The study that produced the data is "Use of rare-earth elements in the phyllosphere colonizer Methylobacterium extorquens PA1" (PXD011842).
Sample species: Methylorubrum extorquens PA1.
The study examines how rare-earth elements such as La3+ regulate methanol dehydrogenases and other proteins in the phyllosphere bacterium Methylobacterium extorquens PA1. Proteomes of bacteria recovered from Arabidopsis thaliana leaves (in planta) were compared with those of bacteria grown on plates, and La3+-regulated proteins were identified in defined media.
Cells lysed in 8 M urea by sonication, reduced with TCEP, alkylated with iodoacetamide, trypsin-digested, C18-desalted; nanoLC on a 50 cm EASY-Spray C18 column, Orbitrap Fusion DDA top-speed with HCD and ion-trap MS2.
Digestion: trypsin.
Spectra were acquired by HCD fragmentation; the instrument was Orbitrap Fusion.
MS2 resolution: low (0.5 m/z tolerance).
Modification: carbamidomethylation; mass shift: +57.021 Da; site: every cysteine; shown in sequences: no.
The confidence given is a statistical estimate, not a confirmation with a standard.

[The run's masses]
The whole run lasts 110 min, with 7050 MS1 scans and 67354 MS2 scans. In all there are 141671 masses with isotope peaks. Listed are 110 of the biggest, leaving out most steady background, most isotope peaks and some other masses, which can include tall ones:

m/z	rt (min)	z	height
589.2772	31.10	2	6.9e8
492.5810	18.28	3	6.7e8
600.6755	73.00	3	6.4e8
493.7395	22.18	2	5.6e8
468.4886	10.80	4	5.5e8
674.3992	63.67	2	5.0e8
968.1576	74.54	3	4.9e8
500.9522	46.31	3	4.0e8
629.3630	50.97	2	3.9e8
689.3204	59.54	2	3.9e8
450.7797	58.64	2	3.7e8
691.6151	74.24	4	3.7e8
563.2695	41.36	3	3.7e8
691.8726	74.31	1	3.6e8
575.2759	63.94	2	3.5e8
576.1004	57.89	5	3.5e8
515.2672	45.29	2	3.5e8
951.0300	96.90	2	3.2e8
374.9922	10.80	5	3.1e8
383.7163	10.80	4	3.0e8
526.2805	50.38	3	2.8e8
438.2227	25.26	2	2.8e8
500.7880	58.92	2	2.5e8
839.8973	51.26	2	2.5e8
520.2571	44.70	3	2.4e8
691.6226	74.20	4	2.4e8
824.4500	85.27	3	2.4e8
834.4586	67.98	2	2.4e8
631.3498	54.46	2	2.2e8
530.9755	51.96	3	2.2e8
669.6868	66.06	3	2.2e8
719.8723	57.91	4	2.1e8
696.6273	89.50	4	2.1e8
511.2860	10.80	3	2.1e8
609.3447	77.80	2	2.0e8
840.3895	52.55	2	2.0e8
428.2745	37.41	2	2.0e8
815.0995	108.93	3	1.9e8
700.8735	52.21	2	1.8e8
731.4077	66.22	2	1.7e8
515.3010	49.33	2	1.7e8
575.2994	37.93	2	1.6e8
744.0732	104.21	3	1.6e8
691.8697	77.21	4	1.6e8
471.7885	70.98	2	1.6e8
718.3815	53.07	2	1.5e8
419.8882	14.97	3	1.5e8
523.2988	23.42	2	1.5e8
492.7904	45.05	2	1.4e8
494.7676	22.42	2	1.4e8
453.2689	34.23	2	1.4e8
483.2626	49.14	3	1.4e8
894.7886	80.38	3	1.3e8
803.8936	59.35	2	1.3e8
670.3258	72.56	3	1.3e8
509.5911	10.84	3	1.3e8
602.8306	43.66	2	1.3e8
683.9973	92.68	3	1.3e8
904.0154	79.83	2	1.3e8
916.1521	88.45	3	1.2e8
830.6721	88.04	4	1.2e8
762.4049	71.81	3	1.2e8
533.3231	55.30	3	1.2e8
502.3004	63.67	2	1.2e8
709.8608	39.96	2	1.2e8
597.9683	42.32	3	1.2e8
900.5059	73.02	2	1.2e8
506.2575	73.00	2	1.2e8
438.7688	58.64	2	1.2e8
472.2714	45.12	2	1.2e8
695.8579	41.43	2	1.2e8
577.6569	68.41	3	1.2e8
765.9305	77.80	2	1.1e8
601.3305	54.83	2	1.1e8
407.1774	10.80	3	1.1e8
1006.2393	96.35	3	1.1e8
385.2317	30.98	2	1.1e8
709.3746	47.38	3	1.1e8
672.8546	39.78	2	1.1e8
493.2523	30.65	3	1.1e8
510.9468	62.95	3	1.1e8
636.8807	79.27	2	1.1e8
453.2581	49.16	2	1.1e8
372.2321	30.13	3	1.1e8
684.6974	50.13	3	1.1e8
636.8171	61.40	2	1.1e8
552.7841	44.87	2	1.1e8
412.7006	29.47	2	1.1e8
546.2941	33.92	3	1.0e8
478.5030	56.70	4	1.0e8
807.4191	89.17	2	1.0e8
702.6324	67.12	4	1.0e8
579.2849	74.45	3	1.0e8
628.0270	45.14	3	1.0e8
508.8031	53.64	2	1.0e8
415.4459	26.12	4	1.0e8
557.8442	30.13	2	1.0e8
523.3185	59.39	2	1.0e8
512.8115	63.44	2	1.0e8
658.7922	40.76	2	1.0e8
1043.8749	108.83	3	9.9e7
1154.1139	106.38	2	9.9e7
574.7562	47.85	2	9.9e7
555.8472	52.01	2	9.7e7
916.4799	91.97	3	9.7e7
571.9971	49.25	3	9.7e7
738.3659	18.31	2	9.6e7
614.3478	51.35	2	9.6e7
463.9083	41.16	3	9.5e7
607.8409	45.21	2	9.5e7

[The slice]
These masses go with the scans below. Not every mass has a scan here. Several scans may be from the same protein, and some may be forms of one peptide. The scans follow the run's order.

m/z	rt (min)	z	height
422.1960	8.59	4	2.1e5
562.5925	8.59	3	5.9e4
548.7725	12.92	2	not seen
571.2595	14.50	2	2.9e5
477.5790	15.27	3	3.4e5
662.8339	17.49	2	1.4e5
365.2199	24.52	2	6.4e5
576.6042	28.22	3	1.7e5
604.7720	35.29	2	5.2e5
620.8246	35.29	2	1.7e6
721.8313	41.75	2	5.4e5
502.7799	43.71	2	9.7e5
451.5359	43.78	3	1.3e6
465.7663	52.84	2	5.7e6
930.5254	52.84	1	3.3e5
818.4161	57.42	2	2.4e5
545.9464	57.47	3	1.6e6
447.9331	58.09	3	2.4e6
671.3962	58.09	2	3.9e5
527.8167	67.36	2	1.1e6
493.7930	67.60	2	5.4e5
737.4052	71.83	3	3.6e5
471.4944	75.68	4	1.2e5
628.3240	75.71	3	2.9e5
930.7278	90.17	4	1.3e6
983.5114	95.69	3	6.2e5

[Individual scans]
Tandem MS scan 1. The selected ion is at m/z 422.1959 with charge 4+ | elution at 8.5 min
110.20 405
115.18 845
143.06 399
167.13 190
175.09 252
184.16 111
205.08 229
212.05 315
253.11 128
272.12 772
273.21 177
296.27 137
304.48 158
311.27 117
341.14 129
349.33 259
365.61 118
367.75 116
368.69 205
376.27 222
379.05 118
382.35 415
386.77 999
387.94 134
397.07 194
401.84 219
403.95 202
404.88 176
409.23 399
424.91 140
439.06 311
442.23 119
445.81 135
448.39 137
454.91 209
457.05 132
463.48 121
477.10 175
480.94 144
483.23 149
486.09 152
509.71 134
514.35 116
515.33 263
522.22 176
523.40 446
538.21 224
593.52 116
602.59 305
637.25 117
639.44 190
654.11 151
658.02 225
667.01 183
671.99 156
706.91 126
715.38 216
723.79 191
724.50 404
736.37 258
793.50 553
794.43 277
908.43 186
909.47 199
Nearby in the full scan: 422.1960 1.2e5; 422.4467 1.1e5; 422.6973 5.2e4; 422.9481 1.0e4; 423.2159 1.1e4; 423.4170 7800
Top candidate: AAPNDGTHEGPTEHPR (almost certain)
Protein: Undecaprenyl-diphosphatase (uppP, A0AAX3WPZ5, Methylorubrum extorquens)
Identified fragments:
175.09,y1 +R
272.12,y2 +P
409.23,y3 +H
205.08,y3^2+
538.21,y4 +E
736.37,y6 +PT
368.69,y6^2+
793.50,y7 +G
667.01,y12^2+
723.79,y13^2+ +N
143.06,b2 +AA
115.18,a2
212.05,a3
515.33,b11-H2O^2+ or y14^3+
639.44,b13^2+ or y5
110.20,Imm-H
794.43,y7 M+1

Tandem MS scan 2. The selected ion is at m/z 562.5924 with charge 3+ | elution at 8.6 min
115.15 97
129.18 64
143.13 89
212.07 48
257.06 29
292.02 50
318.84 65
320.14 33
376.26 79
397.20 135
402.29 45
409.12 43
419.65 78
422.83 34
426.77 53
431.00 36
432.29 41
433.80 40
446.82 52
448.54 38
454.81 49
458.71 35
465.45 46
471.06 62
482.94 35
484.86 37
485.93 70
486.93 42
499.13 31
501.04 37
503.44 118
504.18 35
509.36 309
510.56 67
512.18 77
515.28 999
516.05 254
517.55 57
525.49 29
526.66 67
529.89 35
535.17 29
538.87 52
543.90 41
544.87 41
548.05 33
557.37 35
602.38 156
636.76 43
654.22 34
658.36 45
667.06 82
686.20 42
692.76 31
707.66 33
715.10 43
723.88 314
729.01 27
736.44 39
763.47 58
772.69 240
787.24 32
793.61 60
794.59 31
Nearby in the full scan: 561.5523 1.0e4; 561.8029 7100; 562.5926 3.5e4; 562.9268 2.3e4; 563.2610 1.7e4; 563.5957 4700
Same neutral mass as scan 1, at another charge and at about the same time. Recurring here: scan 1's b2, y6, y7, y12^2+ and y13^2+.
Top candidate: AAPNDGTHEGPTEHPR (almost certain)
Protein: Undecaprenyl-diphosphatase (uppP, A0AAX3WPZ5, Methylorubrum extorquens)
Identified fragments:
736.44,y6
793.61,y7 +G
397.20,y7^2+
667.06,y12^2+
723.88,y13^2+ +N
772.69,y14^2+ +P
143.13,b2 +AA
509.36,b6-NH3
115.15,a2
515.28,b11-H2O^2+ or y14^3+
794.59,y7 M+1

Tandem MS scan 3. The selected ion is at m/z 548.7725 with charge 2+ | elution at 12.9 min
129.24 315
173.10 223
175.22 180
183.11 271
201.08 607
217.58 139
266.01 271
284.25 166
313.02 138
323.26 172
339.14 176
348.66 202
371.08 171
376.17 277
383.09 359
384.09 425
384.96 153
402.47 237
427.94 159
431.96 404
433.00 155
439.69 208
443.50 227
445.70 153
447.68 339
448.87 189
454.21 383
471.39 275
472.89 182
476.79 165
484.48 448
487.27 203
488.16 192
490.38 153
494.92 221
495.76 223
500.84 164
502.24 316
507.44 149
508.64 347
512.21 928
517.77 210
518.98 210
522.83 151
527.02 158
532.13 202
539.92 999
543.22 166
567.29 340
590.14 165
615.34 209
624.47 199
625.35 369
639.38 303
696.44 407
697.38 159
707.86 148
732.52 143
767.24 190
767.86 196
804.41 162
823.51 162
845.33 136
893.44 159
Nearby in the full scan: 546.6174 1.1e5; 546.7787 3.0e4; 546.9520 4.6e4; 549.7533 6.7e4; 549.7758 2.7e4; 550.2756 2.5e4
Top candidate: EAEAAIEHAR (almost certain)
Protein: histidine kinase (BK022_05370, A0A1S1P8C4, Methylorubrum extorquens)
Identified fragments:
175.22,y1 +R
512.21,y4 +EHA
625.35,y5 +I
696.44,y6 +A
348.66,y6^2+
484.48,y9^2+ +AEA
201.08,b2 +EA
183.11,b2-H2O
454.21,b5-H2O
567.29,b6-H2O
173.10,a2
383.09,y3 or b4-H2O
539.92,precursor-H2O^2+
697.38,y6 M+1

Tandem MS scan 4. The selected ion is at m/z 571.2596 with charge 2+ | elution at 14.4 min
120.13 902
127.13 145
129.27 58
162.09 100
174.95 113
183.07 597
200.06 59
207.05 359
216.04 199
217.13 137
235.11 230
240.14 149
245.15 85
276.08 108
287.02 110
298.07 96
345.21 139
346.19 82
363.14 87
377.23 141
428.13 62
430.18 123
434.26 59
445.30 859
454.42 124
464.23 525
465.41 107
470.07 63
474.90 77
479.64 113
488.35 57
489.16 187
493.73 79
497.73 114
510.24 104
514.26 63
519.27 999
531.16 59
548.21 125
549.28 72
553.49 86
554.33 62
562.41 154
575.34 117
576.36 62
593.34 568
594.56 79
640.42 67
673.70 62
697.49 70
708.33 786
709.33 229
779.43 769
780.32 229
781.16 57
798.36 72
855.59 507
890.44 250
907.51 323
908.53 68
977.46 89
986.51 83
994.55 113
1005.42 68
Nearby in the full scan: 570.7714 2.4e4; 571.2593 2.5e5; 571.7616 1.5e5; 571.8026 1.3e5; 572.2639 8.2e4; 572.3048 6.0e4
Top candidate: FSQADESTTR (almost certain)
Protein: histidine kinase (BK022_05370, A0A1S1P8C4, Methylorubrum extorquens)
Identified fragments:
276.08,y2 +TR
377.23,y3 +T
464.23,y4 +S
593.34,y5 +E
708.33,y6 +D
779.43,y7 +A
907.51,y8 +Q
454.42,y8^2+
994.55,y9 +S
497.73,y9^2+
235.11,b2 +FS
363.14,b3 +Q
434.26,b4 +A
549.28,b5 +D
575.34,y5-H2O
890.44,y8-NH3
977.46,y9-NH3
345.21,b3-H2O
531.16,b5-H2O
207.05,a2
562.41,precursor-H2O^2+
465.41,y4 M+1
709.33,y6 M+1
780.32,y7 M+1
908.53,y8 M+1

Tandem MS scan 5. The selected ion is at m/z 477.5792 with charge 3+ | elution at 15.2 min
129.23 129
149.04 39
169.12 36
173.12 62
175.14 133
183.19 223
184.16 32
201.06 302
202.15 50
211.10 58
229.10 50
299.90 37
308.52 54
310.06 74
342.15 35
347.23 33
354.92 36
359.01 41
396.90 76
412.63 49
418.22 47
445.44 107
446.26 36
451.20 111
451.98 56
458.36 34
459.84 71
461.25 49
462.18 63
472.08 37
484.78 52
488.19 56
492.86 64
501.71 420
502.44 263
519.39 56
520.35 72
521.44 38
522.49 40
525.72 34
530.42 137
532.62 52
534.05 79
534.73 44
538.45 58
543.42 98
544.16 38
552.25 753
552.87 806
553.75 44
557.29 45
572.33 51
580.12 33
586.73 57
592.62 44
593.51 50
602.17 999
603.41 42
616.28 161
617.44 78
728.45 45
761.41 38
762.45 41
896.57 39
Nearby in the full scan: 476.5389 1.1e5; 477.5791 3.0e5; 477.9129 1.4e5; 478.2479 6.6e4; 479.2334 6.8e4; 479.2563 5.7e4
Top candidate: EVVTTREPGGTER (almost certain)
Protein: Thymidylate kinase (tmk, A0A2N9AKI4, Methylorubrum extorquens)
Identified fragments:
175.14,y1 +R
462.18,y4 +GTE
519.39,y5 +G
616.28,y6 +P
451.20,y8^2+ +RE
501.71,y9^2+ +T
552.25,y10^2+ +T
602.17,y11^2+ +V
229.10,b2 +EV
530.42,b5 +VTT
543.42,y10-H2O^2+
211.10,b2-H2O
201.06,a2
617.44,y6 M+1

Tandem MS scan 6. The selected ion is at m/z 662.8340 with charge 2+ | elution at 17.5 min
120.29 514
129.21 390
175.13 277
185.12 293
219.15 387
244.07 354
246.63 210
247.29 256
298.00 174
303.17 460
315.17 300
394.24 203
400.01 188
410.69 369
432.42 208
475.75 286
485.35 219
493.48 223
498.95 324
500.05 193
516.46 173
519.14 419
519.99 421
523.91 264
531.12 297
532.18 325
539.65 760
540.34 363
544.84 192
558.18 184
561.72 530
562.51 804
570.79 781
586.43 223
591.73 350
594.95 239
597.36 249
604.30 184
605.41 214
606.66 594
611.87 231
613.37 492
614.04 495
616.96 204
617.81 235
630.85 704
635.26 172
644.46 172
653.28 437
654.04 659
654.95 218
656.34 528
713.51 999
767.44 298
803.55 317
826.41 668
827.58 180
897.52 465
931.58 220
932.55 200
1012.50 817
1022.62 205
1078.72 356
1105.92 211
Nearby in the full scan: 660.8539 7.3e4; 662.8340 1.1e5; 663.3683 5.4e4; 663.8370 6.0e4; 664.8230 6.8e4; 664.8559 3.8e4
Top candidate: LAQDALGHSEQR (almost certain)
Protein: histidine kinase (BK022_05370, A0A1S1P8C4, Methylorubrum extorquens)
Identified fragments:
175.13,y1 +R
303.17,y2 +Q
519.14,y4 +SE
656.34,y5 +H
713.51,y6 +G
826.41,y7 +L
897.52,y8 +A
1012.50,y9 +D
570.79,y10^2+ +Q
185.12,b2 +LA
1022.62,b10
654.04,precursor-H2O^2+
827.58,y7 M+1

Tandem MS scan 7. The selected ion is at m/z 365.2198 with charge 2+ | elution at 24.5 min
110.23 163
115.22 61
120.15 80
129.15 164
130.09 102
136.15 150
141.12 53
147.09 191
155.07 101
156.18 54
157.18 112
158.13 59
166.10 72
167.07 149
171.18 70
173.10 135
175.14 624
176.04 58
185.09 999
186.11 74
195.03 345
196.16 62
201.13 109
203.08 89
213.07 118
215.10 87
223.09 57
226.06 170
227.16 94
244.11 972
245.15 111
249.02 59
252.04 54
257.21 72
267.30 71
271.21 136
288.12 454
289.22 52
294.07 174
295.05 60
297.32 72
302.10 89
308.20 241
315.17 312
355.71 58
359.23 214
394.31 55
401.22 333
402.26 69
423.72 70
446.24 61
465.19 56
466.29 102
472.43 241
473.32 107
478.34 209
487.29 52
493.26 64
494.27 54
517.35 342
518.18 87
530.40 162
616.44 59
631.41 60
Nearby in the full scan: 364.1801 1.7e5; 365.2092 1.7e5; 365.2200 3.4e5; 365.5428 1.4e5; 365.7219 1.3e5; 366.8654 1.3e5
Top candidate: LVAMAPK (highly likely)
Protein: Class I SAM-dependent methyltransferase (KEC54_12840, A0AAX3WL78, Methylorubrum extorquens)
Identified fragments:
147.09,y1 +K
244.11,y2 +P
315.17,y3 +A
446.24,y4 +M
517.35,y5 +A
616.44,y6 +V
213.07,b2 +LV
129.15,y1-H2O
226.06,y2-H2O
195.03,b2-H2O
185.09,a2
518.18,y5 M+1

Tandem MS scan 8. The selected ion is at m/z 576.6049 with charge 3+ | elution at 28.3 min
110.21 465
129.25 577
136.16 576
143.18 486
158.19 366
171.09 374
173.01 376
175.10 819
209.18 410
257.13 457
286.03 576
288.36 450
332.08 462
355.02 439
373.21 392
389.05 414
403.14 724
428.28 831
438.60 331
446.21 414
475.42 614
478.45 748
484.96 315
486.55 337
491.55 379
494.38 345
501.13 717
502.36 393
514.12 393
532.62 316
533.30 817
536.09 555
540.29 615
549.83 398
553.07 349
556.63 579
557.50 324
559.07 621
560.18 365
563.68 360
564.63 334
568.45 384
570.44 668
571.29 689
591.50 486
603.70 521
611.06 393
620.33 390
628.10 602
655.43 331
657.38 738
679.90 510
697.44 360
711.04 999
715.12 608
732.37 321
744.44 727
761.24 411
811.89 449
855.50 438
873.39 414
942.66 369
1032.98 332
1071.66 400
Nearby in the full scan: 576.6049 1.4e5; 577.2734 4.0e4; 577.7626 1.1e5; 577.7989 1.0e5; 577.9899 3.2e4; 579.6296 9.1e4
Top candidate: HAVEGYSESLDHEVR (almost certain)
Protein: Oxidoreductase (KEC54_21425, A0AAX3WC07, Methylorubrum extorquens)
Identified fragments:
175.10,y1 +R
403.14,y3 +EV
540.29,y4 +H
655.43,y5 +D
855.50,y7 +SL
428.28,y7^2+
1071.66,y9 +SE
711.04,y12^2+ +EGY
209.18,b2 +HA
494.38,b5 +VEG
657.38,b6 +Y
744.44,b7 +S
873.39,b8 +E
110.21,Imm-H
136.16,Imm-Y

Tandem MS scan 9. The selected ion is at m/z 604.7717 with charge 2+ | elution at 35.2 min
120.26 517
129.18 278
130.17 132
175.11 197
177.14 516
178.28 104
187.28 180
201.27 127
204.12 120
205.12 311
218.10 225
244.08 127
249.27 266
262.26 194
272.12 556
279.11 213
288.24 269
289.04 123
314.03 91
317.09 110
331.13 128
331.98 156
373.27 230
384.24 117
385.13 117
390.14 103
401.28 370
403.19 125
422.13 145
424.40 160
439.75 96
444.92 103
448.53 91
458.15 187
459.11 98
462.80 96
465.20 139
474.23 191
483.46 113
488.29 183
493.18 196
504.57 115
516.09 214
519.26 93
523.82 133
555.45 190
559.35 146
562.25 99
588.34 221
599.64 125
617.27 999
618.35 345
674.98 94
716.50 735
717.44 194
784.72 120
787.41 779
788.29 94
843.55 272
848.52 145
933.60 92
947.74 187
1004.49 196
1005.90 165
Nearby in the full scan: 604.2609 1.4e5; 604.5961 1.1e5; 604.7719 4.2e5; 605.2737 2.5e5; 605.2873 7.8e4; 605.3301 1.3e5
Top candidate: GFGCAVTDEPR (almost certain)
Protein: Class I SAM-dependent methyltransferase (KEC54_12840, A0AAX3WL78, Methylorubrum extorquens)
Identified fragments:
175.11,y1 +R
272.12,y2 +P
401.28,y3 +E
617.27,y5 +TD
716.50,y6 +V
787.41,y7 +A
474.23,y8^2+ +C
1004.49,y9 +G
205.12,b2 +GF
262.26,b3 +G
422.13,b4 +C
493.18,b5 +A
384.24,y3-NH3
244.08,b3-H2O
177.14,a2
465.20,a5 or y8-H2O^2+
120.26,Imm-F
618.35,y5 M+1
717.44,y6 M+1
788.29,y7 M+1

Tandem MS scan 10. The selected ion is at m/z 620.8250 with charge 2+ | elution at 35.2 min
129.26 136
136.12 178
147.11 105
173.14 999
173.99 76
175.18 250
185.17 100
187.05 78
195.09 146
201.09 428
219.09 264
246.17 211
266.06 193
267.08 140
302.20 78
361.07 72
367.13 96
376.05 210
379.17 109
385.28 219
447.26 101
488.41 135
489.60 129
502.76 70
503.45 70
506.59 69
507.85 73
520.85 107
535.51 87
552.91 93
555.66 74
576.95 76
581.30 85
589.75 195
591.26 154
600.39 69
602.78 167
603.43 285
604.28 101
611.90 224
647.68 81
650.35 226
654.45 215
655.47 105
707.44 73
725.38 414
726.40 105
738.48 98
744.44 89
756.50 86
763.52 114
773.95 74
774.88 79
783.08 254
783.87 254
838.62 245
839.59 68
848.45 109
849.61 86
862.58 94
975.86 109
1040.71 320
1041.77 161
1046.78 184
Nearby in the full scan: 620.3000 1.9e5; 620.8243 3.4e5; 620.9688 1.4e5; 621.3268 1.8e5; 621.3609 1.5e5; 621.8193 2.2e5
Top candidate: TVTTLATEGGYK (almost certain)
Protein: Class I SAM-dependent methyltransferase (KEC54_12840, A0AAX3WL78, Methylorubrum extorquens)
Identified fragments:
147.11,y1 +K
367.13,y3 +GY
654.45,y6 +TEG
725.38,y7 +A
838.62,y8 +L
1040.71,y10 +TT
520.85,y10^2+
201.09,b2 +TV
302.20,b3 +T
129.26,y1-H2O
707.44,y7-H2O
385.28,b4-H2O
173.14,a2
488.41,a5
611.90,precursor-H2O^2+
136.12,Imm-Y
655.47,y6 M+1
726.40,y7 M+1
839.59,y8 M+1
1041.77,y10 M+1

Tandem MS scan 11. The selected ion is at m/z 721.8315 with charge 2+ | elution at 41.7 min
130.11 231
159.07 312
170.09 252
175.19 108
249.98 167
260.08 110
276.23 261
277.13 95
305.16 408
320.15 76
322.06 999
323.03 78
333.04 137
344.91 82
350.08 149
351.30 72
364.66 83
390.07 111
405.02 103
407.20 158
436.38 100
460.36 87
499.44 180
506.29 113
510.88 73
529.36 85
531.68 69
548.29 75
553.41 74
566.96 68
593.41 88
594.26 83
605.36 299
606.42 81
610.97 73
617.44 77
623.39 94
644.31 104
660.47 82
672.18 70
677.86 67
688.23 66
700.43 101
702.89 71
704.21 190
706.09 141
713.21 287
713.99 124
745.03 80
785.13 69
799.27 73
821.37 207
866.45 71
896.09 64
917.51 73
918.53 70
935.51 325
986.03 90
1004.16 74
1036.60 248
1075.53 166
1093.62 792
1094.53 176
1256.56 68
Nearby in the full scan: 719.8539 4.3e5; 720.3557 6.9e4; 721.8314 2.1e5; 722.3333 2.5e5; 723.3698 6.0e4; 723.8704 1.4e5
Top candidate: WYGTNTDVTETR (almost certain)
Protein: histidine kinase (BK022_05370, A0A1S1P8C4, Methylorubrum extorquens)
Identified fragments:
175.19,y1 +R
276.23,y2 +T
506.29,y4 +TE
605.36,y5 +V
935.51,y8 +NTD
1036.60,y9 +T
1093.62,y10 +G
1256.56,y11 +Y
350.08,b2 +WY
407.20,b3 +G
917.51,y8-H2O
1075.53,y10-H2O
322.06,a2
821.37,y7 or b7-NH3
606.42,y5 M+1
1094.53,y10 M+1

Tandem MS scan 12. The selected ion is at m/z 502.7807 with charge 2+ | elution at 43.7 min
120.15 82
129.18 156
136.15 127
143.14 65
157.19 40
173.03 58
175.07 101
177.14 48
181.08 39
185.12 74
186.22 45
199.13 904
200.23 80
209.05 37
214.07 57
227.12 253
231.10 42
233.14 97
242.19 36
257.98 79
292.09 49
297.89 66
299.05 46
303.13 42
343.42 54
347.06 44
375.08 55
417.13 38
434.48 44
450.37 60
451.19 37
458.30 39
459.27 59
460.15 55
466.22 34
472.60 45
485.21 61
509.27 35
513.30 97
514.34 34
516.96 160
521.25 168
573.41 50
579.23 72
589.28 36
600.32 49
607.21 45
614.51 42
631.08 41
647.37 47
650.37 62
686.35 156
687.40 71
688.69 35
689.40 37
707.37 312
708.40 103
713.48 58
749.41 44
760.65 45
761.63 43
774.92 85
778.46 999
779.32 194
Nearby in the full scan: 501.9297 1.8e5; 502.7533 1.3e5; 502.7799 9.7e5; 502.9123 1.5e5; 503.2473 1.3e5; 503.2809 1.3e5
Top candidate: LIAGEAFGAR (almost certain)
Protein: Pirin family protein (KEC54_00735, A0AAX3WF45, Methylorubrum extorquens)
Identified fragments:
175.07,y1 +R
303.13,y3 +GA
521.25,y5 +AF
650.37,y6 +E
707.37,y7 +G
778.46,y8 +A
227.12,b2 +LI
689.40,y7-H2O
209.05,b2-H2O
466.22,b5-H2O
199.13,a2
120.15,Imm-F
708.40,y7 M+1
779.32,y8 M+1

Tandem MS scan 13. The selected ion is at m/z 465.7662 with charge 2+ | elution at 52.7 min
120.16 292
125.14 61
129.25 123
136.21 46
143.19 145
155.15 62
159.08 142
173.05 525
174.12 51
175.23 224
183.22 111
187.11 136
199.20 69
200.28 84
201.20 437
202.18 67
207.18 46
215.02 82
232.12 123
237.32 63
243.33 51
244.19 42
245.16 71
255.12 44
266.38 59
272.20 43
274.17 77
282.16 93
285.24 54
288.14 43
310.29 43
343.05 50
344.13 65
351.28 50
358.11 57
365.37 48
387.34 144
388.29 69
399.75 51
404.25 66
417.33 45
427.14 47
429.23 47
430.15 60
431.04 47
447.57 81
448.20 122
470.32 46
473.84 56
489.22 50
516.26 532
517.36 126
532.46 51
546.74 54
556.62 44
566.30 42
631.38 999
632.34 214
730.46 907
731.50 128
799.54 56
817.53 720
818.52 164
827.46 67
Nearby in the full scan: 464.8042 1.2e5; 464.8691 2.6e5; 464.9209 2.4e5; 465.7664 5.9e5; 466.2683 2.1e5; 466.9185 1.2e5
Top candidate: LSVDEIVR (almost certain)
Protein: Delta-aminolevulinic acid dehydratase (hemB, A0AAX3WFN2, Methylorubrum extorquens)
Identified fragments:
175.23,y1 +R
274.17,y2 +V
387.34,y3 +I
516.26,y4 +E
631.38,y5 +D
730.46,y6 +V
817.53,y7 +S
201.20,b2 +LS
799.54,y7-H2O
183.22,b2-H2O
282.16,b3-H2O
173.05,a2
272.20,a3
517.36,y4 M+1
632.34,y5 M+1
731.50,y6 M+1
818.52,y7 M+1

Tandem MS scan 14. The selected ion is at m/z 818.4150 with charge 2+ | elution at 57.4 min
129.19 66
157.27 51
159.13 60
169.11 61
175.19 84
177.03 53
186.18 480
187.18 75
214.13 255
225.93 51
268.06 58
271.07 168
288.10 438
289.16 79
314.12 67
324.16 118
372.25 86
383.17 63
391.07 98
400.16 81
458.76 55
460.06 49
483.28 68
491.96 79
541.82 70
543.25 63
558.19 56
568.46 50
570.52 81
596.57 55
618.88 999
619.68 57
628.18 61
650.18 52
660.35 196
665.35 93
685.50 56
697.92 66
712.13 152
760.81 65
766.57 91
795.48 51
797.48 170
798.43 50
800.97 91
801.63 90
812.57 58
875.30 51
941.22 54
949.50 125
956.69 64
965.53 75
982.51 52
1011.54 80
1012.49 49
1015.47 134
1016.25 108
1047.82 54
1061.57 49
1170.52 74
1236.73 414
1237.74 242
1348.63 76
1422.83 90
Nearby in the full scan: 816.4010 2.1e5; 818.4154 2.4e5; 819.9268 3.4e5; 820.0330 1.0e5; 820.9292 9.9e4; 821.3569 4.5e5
Top candidate: NVGEPGATLHWADLR (almost certain)
Protein: Class I SAM-dependent methyltransferase (KEC54_12840, A0AAX3WL78, Methylorubrum extorquens)
Identified fragments:
175.19,y1 +R
288.10,y2 +L
660.35,y5 +WAD
797.48,y6 +H
1011.54,y8 +TL
541.82,y9^2+ +A
570.52,y10^2+ +G
1236.73,y11 +P
618.88,y11^2+
1422.83,y13 +GE
712.13,y13^2+
214.13,b2 +NV
271.07,b3 +G
400.16,b4 +E
157.27,y1-H2O
383.17,b4-NH3
186.18,a2
372.25,a4
159.13,Imm-W
798.43,y6 M+1
1012.49,y8 M+1
1237.74,y11 M+1

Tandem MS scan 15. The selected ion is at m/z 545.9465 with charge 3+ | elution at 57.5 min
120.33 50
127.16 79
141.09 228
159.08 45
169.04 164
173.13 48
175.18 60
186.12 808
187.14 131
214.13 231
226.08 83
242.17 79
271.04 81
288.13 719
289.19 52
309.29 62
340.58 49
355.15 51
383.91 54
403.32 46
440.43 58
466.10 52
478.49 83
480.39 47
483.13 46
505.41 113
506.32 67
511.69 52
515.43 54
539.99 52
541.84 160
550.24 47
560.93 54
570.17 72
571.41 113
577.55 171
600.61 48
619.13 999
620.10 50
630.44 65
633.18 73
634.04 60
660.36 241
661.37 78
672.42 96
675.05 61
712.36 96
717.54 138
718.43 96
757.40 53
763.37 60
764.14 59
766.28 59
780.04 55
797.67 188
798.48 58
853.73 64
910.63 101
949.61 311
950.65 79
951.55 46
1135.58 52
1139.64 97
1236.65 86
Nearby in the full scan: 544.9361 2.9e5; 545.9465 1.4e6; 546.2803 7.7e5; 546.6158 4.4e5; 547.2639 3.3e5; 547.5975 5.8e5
Same neutral mass as scan 14, at another charge and at about the same time. Shared peaks include scan 14's y1, y2, y5, y6, y9^2+, y11, y11^2+ and y13^2+.
Top candidate: NVGEPGATLHWADLR (almost certain)
Protein: Class I SAM-dependent methyltransferase (KEC54_12840, A0AAX3WL78, Methylorubrum extorquens)
Identified fragments:
175.18,y1 +R
288.13,y2 +L
403.32,y3 +D
660.36,y5 +WA
797.67,y6 +H
910.63,y7 +L
541.84,y9^2+ +AT
1139.64,y10 +G
1236.65,y11 +P
619.13,y11^2+
712.36,y13^2+ +GE
214.13,b2 +NV
271.04,b3 +G
186.12,a2
159.08,Imm-W
661.37,y5 M+1
798.48,y6 M+1

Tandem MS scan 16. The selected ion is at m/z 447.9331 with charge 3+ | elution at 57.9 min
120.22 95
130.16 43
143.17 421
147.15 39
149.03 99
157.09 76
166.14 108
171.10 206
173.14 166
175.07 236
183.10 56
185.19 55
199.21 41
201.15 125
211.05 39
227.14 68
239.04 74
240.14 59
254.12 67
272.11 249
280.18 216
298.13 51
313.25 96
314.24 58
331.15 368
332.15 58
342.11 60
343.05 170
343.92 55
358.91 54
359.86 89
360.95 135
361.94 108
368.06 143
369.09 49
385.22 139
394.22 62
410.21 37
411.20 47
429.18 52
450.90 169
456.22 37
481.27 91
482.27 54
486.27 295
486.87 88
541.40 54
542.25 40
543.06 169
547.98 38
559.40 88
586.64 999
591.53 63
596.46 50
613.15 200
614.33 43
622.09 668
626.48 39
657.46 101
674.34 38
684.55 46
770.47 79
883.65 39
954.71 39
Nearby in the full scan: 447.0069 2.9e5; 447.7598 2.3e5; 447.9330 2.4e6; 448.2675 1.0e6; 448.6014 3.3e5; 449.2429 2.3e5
Top candidate: VASLALIDIDRR (almost certain)
Protein: Class I SAM-dependent methyltransferase (KEC54_12840, A0AAX3WL78, Methylorubrum extorquens)
Identified fragments:
175.07,y1 +R
331.15,y2 +R
166.14,y2^2+
559.40,y4 +ID
280.18,y4^2+
674.34,y5 +D
394.22,y6^2+ +I
450.90,y7^2+ +L
486.27,y8^2+ +A
543.06,y9^2+ +L
586.64,y10^2+ +S
622.09,y11^2+ +A
171.10,b2 +VA
313.25,y2-H2O
429.18,y3-NH3
143.17,a2
385.22,y6-H2O^2+ or y10-H2O^3+

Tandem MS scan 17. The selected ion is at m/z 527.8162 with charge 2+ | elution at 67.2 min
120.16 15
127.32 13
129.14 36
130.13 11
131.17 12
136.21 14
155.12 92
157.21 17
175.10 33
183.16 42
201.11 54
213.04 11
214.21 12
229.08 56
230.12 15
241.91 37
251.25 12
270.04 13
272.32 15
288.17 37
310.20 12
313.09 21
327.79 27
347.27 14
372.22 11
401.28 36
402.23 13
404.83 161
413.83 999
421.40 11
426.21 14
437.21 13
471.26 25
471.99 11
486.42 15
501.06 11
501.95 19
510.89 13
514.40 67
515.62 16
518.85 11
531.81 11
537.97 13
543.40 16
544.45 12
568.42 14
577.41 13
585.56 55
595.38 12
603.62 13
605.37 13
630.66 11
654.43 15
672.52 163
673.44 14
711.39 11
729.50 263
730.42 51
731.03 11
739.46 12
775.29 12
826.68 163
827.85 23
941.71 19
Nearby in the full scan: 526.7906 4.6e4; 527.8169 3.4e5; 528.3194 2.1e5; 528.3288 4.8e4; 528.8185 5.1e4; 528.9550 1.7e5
Top candidate: LDPGSALLLR (almost certain)
Protein: Class I SAM-dependent methyltransferase (KEC54_12840, A0AAX3WL78, Methylorubrum extorquens)
Identified fragments:
175.10,y1 +R
288.17,y2 +L
401.28,y3 +L
514.40,y4 +L
585.56,y5 +A
672.52,y6 +S
729.50,y7 +G
826.68,y8 +P
413.83,y8^2+
471.26,y9^2+ +D
229.08,b2 +LD
404.83,y8-H2O^2+
201.11,a2
402.23,y3 M+1
673.44,y6 M+1
730.42,y7 M+1
827.85,y8 M+1

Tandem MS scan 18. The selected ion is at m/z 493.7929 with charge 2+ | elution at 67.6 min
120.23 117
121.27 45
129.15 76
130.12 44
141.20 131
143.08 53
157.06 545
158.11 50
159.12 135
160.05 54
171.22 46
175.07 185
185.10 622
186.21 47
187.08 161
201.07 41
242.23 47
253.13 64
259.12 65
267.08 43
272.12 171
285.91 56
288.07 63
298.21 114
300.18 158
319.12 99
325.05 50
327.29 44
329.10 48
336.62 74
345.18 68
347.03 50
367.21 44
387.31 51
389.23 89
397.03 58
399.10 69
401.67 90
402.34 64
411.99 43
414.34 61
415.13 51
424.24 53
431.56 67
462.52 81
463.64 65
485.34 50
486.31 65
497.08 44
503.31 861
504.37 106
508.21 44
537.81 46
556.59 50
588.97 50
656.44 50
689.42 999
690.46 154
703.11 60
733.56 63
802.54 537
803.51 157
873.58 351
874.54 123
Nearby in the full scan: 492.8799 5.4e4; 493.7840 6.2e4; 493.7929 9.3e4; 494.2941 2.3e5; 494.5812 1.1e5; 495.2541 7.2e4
Top candidate: IALWNLTR (almost certain)
Protein: Protein nucleotidyltransferase YdiU (ydiU, A9W9J2, Methylorubrum extorquens)
Identified fragments:
175.07,y1 +R
389.23,y3 +LT
503.31,y4 +N
689.42,y5 +W
345.18,y5^2+
802.54,y6 +L
401.67,y6^2+
873.58,y7 +A
185.10,b2 +IA
298.21,b3 +L
259.12,y2-NH3
486.31,y4-NH3
157.06,a2
159.12,Imm-W
504.37,y4 M+1
690.46,y5 M+1
803.51,y6 M+1
874.54,y7 M+1

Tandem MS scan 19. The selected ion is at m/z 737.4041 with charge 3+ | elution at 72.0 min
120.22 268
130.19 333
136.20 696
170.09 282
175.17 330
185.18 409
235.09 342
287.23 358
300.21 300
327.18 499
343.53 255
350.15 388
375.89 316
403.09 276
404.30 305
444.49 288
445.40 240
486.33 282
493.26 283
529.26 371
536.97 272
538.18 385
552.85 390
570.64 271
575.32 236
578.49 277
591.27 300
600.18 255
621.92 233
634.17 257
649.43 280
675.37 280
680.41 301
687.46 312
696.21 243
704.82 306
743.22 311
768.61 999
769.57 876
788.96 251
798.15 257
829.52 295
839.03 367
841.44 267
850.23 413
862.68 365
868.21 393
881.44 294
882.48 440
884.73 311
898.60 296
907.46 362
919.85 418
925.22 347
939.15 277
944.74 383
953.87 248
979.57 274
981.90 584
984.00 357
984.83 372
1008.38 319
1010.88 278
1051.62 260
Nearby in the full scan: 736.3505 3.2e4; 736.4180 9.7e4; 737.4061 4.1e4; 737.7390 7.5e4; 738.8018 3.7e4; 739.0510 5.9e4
Top candidate: VLHPALPVIYVTGYSAEQPR (almost certain)
Protein: Response regulator (BK022_15040, A0A1S1NZ69, Methylorubrum extorquens)
Identified fragments:
175.17,y1 +R
529.26,y4 +EQP
600.18,y5 +A
687.46,y6 +S
850.23,y7 +Y
907.46,y8 +G
1008.38,y9 +T
882.48,y16^2+
350.15,b3 +VLH
841.44,b16^2+
185.18,a2
136.20,Imm-Y

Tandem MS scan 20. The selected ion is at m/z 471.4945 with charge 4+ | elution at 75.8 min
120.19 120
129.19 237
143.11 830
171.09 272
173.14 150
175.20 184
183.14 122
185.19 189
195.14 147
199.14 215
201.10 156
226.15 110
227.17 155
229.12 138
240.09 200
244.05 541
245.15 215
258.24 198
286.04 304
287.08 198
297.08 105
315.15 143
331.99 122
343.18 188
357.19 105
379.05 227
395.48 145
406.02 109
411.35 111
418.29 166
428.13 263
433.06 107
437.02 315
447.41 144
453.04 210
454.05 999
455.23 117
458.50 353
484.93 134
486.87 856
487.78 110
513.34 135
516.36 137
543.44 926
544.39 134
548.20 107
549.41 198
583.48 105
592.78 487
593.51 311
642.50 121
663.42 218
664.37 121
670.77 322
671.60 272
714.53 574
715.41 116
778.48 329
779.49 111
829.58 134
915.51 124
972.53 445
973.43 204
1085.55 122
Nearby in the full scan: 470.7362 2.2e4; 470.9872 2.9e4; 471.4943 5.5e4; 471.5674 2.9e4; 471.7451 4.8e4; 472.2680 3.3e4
Top candidate: DGLGLSGVVIGHDFHFGR (almost certain)
Protein: Riboflavin biosynthesis protein (KEC54_02015, A0AAX3WIU7, Methylorubrum extorquens)
Identified fragments:
175.20,y1 +R
516.36,y4 +HFG
663.42,y5 +F
778.48,y6 +D
915.51,y7 +H
458.50,y7^2+
972.53,y8 +G
486.87,y8^2+
1085.55,y9 +I
592.78,y10^2+ +V
642.50,y11^2+ +V
670.77,y12^2+ +G
714.53,y13^2+ +S
173.14,b2 +DG
286.04,b3 +L
343.18,b4 +G
484.93,b11^2+
258.24,a3
543.44,b6 or y9^2+
120.19,Imm-F
664.37,y5 M+1
779.49,y6 M+1
973.43,y8 M+1

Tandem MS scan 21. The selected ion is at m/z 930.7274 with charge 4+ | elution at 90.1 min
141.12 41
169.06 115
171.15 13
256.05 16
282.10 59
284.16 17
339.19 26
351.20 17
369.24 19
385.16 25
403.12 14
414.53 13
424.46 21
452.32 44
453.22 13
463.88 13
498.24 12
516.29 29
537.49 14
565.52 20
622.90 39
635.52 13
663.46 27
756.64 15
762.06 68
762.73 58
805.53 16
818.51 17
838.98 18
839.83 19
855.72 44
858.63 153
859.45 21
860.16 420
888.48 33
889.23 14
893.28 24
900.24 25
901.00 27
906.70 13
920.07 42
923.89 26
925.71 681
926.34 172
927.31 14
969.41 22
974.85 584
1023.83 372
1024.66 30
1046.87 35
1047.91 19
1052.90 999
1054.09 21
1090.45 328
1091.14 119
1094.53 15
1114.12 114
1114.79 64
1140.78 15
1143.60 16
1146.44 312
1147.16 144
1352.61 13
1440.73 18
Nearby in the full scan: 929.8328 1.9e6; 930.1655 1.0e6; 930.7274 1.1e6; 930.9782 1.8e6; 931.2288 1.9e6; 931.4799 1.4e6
Top candidate: LGIPAISFFPYTEPSLRDPTGSEALNRENLVCR (highly likely)
Protein: Delta-aminolevulinic acid dehydratase (hemB, A0AAX3WFN2, Methylorubrum extorquens)
Identified fragments:
622.90,y10^2+
762.06,y20^3+
893.28,y23^3+ +YTE
925.71,y24^3+ +P
974.85,y25^3+ +F
1023.83,y26^3+ +F
1052.90,y27^3+ +S
1090.45,y28^3+ +I
1114.12,y29^3+ +A
1146.44,y30^3+ +P
452.32,b5
858.63,y15^2+ or b16-H2O^2+
926.34,precursor-H2O^4+
453.22,b5 M+1

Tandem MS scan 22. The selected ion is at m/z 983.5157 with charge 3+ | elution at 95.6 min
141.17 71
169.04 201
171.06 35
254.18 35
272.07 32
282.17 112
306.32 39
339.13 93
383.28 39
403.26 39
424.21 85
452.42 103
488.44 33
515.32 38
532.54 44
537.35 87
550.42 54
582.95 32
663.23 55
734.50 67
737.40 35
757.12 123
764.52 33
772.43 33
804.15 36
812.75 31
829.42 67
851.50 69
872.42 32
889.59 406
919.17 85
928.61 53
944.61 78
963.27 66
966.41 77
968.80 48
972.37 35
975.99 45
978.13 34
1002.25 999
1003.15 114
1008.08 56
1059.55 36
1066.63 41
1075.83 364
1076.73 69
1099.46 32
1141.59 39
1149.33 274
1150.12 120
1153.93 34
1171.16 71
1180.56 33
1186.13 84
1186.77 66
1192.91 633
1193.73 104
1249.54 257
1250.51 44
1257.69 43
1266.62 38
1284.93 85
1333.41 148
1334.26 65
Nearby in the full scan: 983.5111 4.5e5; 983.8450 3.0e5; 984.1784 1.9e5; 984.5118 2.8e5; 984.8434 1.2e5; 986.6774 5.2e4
Top candidate: LGIPAISFFPYTEPSLRDPTGSEALNR (highly likely)
Protein: Delta-aminolevulinic acid dehydratase (hemB, A0AAX3WFN2, Methylorubrum extorquens)
Identified fragments:
1059.55,y10
757.12,y14^2+
1002.25,y18^2+
1075.83,y19^2+ +F
1149.33,y20^2+ +F
1192.91,y21^2+ +S
1249.54,y22^2+ +I
1284.93,y23^2+ +A
1333.41,y24^2+ +P
889.59,y24^3+
171.06,b2 +LG
452.42,b5 +IPA
272.07,y2-NH3
829.42,y8-H2O
928.61,b9-H2O
537.35,a6
424.21,y8^2+ or a5

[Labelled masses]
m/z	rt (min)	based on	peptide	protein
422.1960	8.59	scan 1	AAPNDGTHEGPTEHPR	uppP
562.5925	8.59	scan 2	AAPNDGTHEGPTEHPR	uppP
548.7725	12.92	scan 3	EAEAAIEHAR	histidine kinase (A0A1S1P8C4)
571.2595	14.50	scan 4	FSQADESTTR	histidine kinase (A0A1S1P8C4)
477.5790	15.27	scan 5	EVVTTREPGGTER	tmk
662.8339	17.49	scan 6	LAQDALGHSEQR	histidine kinase (A0A1S1P8C4)
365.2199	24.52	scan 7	LVAMAPK	Class I SAM-dependent methyltransferase (A0AAX3WL78)
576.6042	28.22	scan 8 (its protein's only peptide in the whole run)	HAVEGYSESLDHEVR	Oxidoreductase (A0AAX3WC07) (rests on one peptide)
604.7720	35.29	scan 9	GFGCAVTDEPR	Class I SAM-dependent methyltransferase (A0AAX3WL78)
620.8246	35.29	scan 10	TVTTLATEGGYK	Class I SAM-dependent methyltransferase (A0AAX3WL78)
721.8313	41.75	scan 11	WYGTNTDVTETR	histidine kinase (A0A1S1P8C4)
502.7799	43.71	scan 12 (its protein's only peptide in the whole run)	LIAGEAFGAR	Pirin family protein (A0AAX3WF45) (rests on one peptide)
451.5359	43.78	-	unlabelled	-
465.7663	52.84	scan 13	LSVDEIVR	hemB
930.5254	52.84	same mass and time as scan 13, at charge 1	LSVDEIVR	hemB
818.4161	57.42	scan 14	NVGEPGATLHWADLR	Class I SAM-dependent methyltransferase (A0AAX3WL78)
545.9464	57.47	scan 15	NVGEPGATLHWADLR	Class I SAM-dependent methyltransferase (A0AAX3WL78)
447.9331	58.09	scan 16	VASLALIDIDRR	Class I SAM-dependent methyltransferase (A0AAX3WL78)
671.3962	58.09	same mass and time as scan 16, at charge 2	VASLALIDIDRR	Class I SAM-dependent methyltransferase (A0AAX3WL78)
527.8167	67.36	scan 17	LDPGSALLLR	Class I SAM-dependent methyltransferase (A0AAX3WL78)
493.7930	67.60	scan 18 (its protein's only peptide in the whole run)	IALWNLTR	ydiU (rests on one peptide)
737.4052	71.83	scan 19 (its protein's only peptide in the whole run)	VLHPALPVIYVTGYSAEQPR	Response regulator (A0A1S1NZ69) (rests on one peptide)
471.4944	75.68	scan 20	DGLGLSGVVIGHDFHFGR	Riboflavin biosynthesis protein (A0AAX3WIU7)
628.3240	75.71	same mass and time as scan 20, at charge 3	DGLGLSGVVIGHDFHFGR	Riboflavin biosynthesis protein (A0AAX3WIU7)
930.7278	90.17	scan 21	LGIPAISFFPYTEPSLRDPTGSEALNRENLVCR	hemB
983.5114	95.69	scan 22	LGIPAISFFPYTEPSLRDPTGSEALNR	hemB

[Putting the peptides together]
- Scans 3, 4, 6 and 11: 4 peptides of histidine kinase (BK022_05370, A0A1S1P8C4, Methylorubrum extorquens). These scans cover residues 131-154, 269-278 and 464-473 of its 803 residues.
- Scans 7, 9, 10, 14, 15, 16 and 17: 6 peptides of Class I SAM-dependent methyltransferase (KEC54_12840, A0AAX3WL78, Methylorubrum extorquens). These scans cover residues 79-85, 98-108, 154-163, 192-203, 211-225 and 291-302 of its 308 residues.
- Scans 13, 21 and 22: 3 peptides of Delta-aminolevulinic acid dehydratase (hemB, A0AAX3WFN2, Methylorubrum extorquens). These scans cover residues 78-85 and 93-125 of its 351 residues.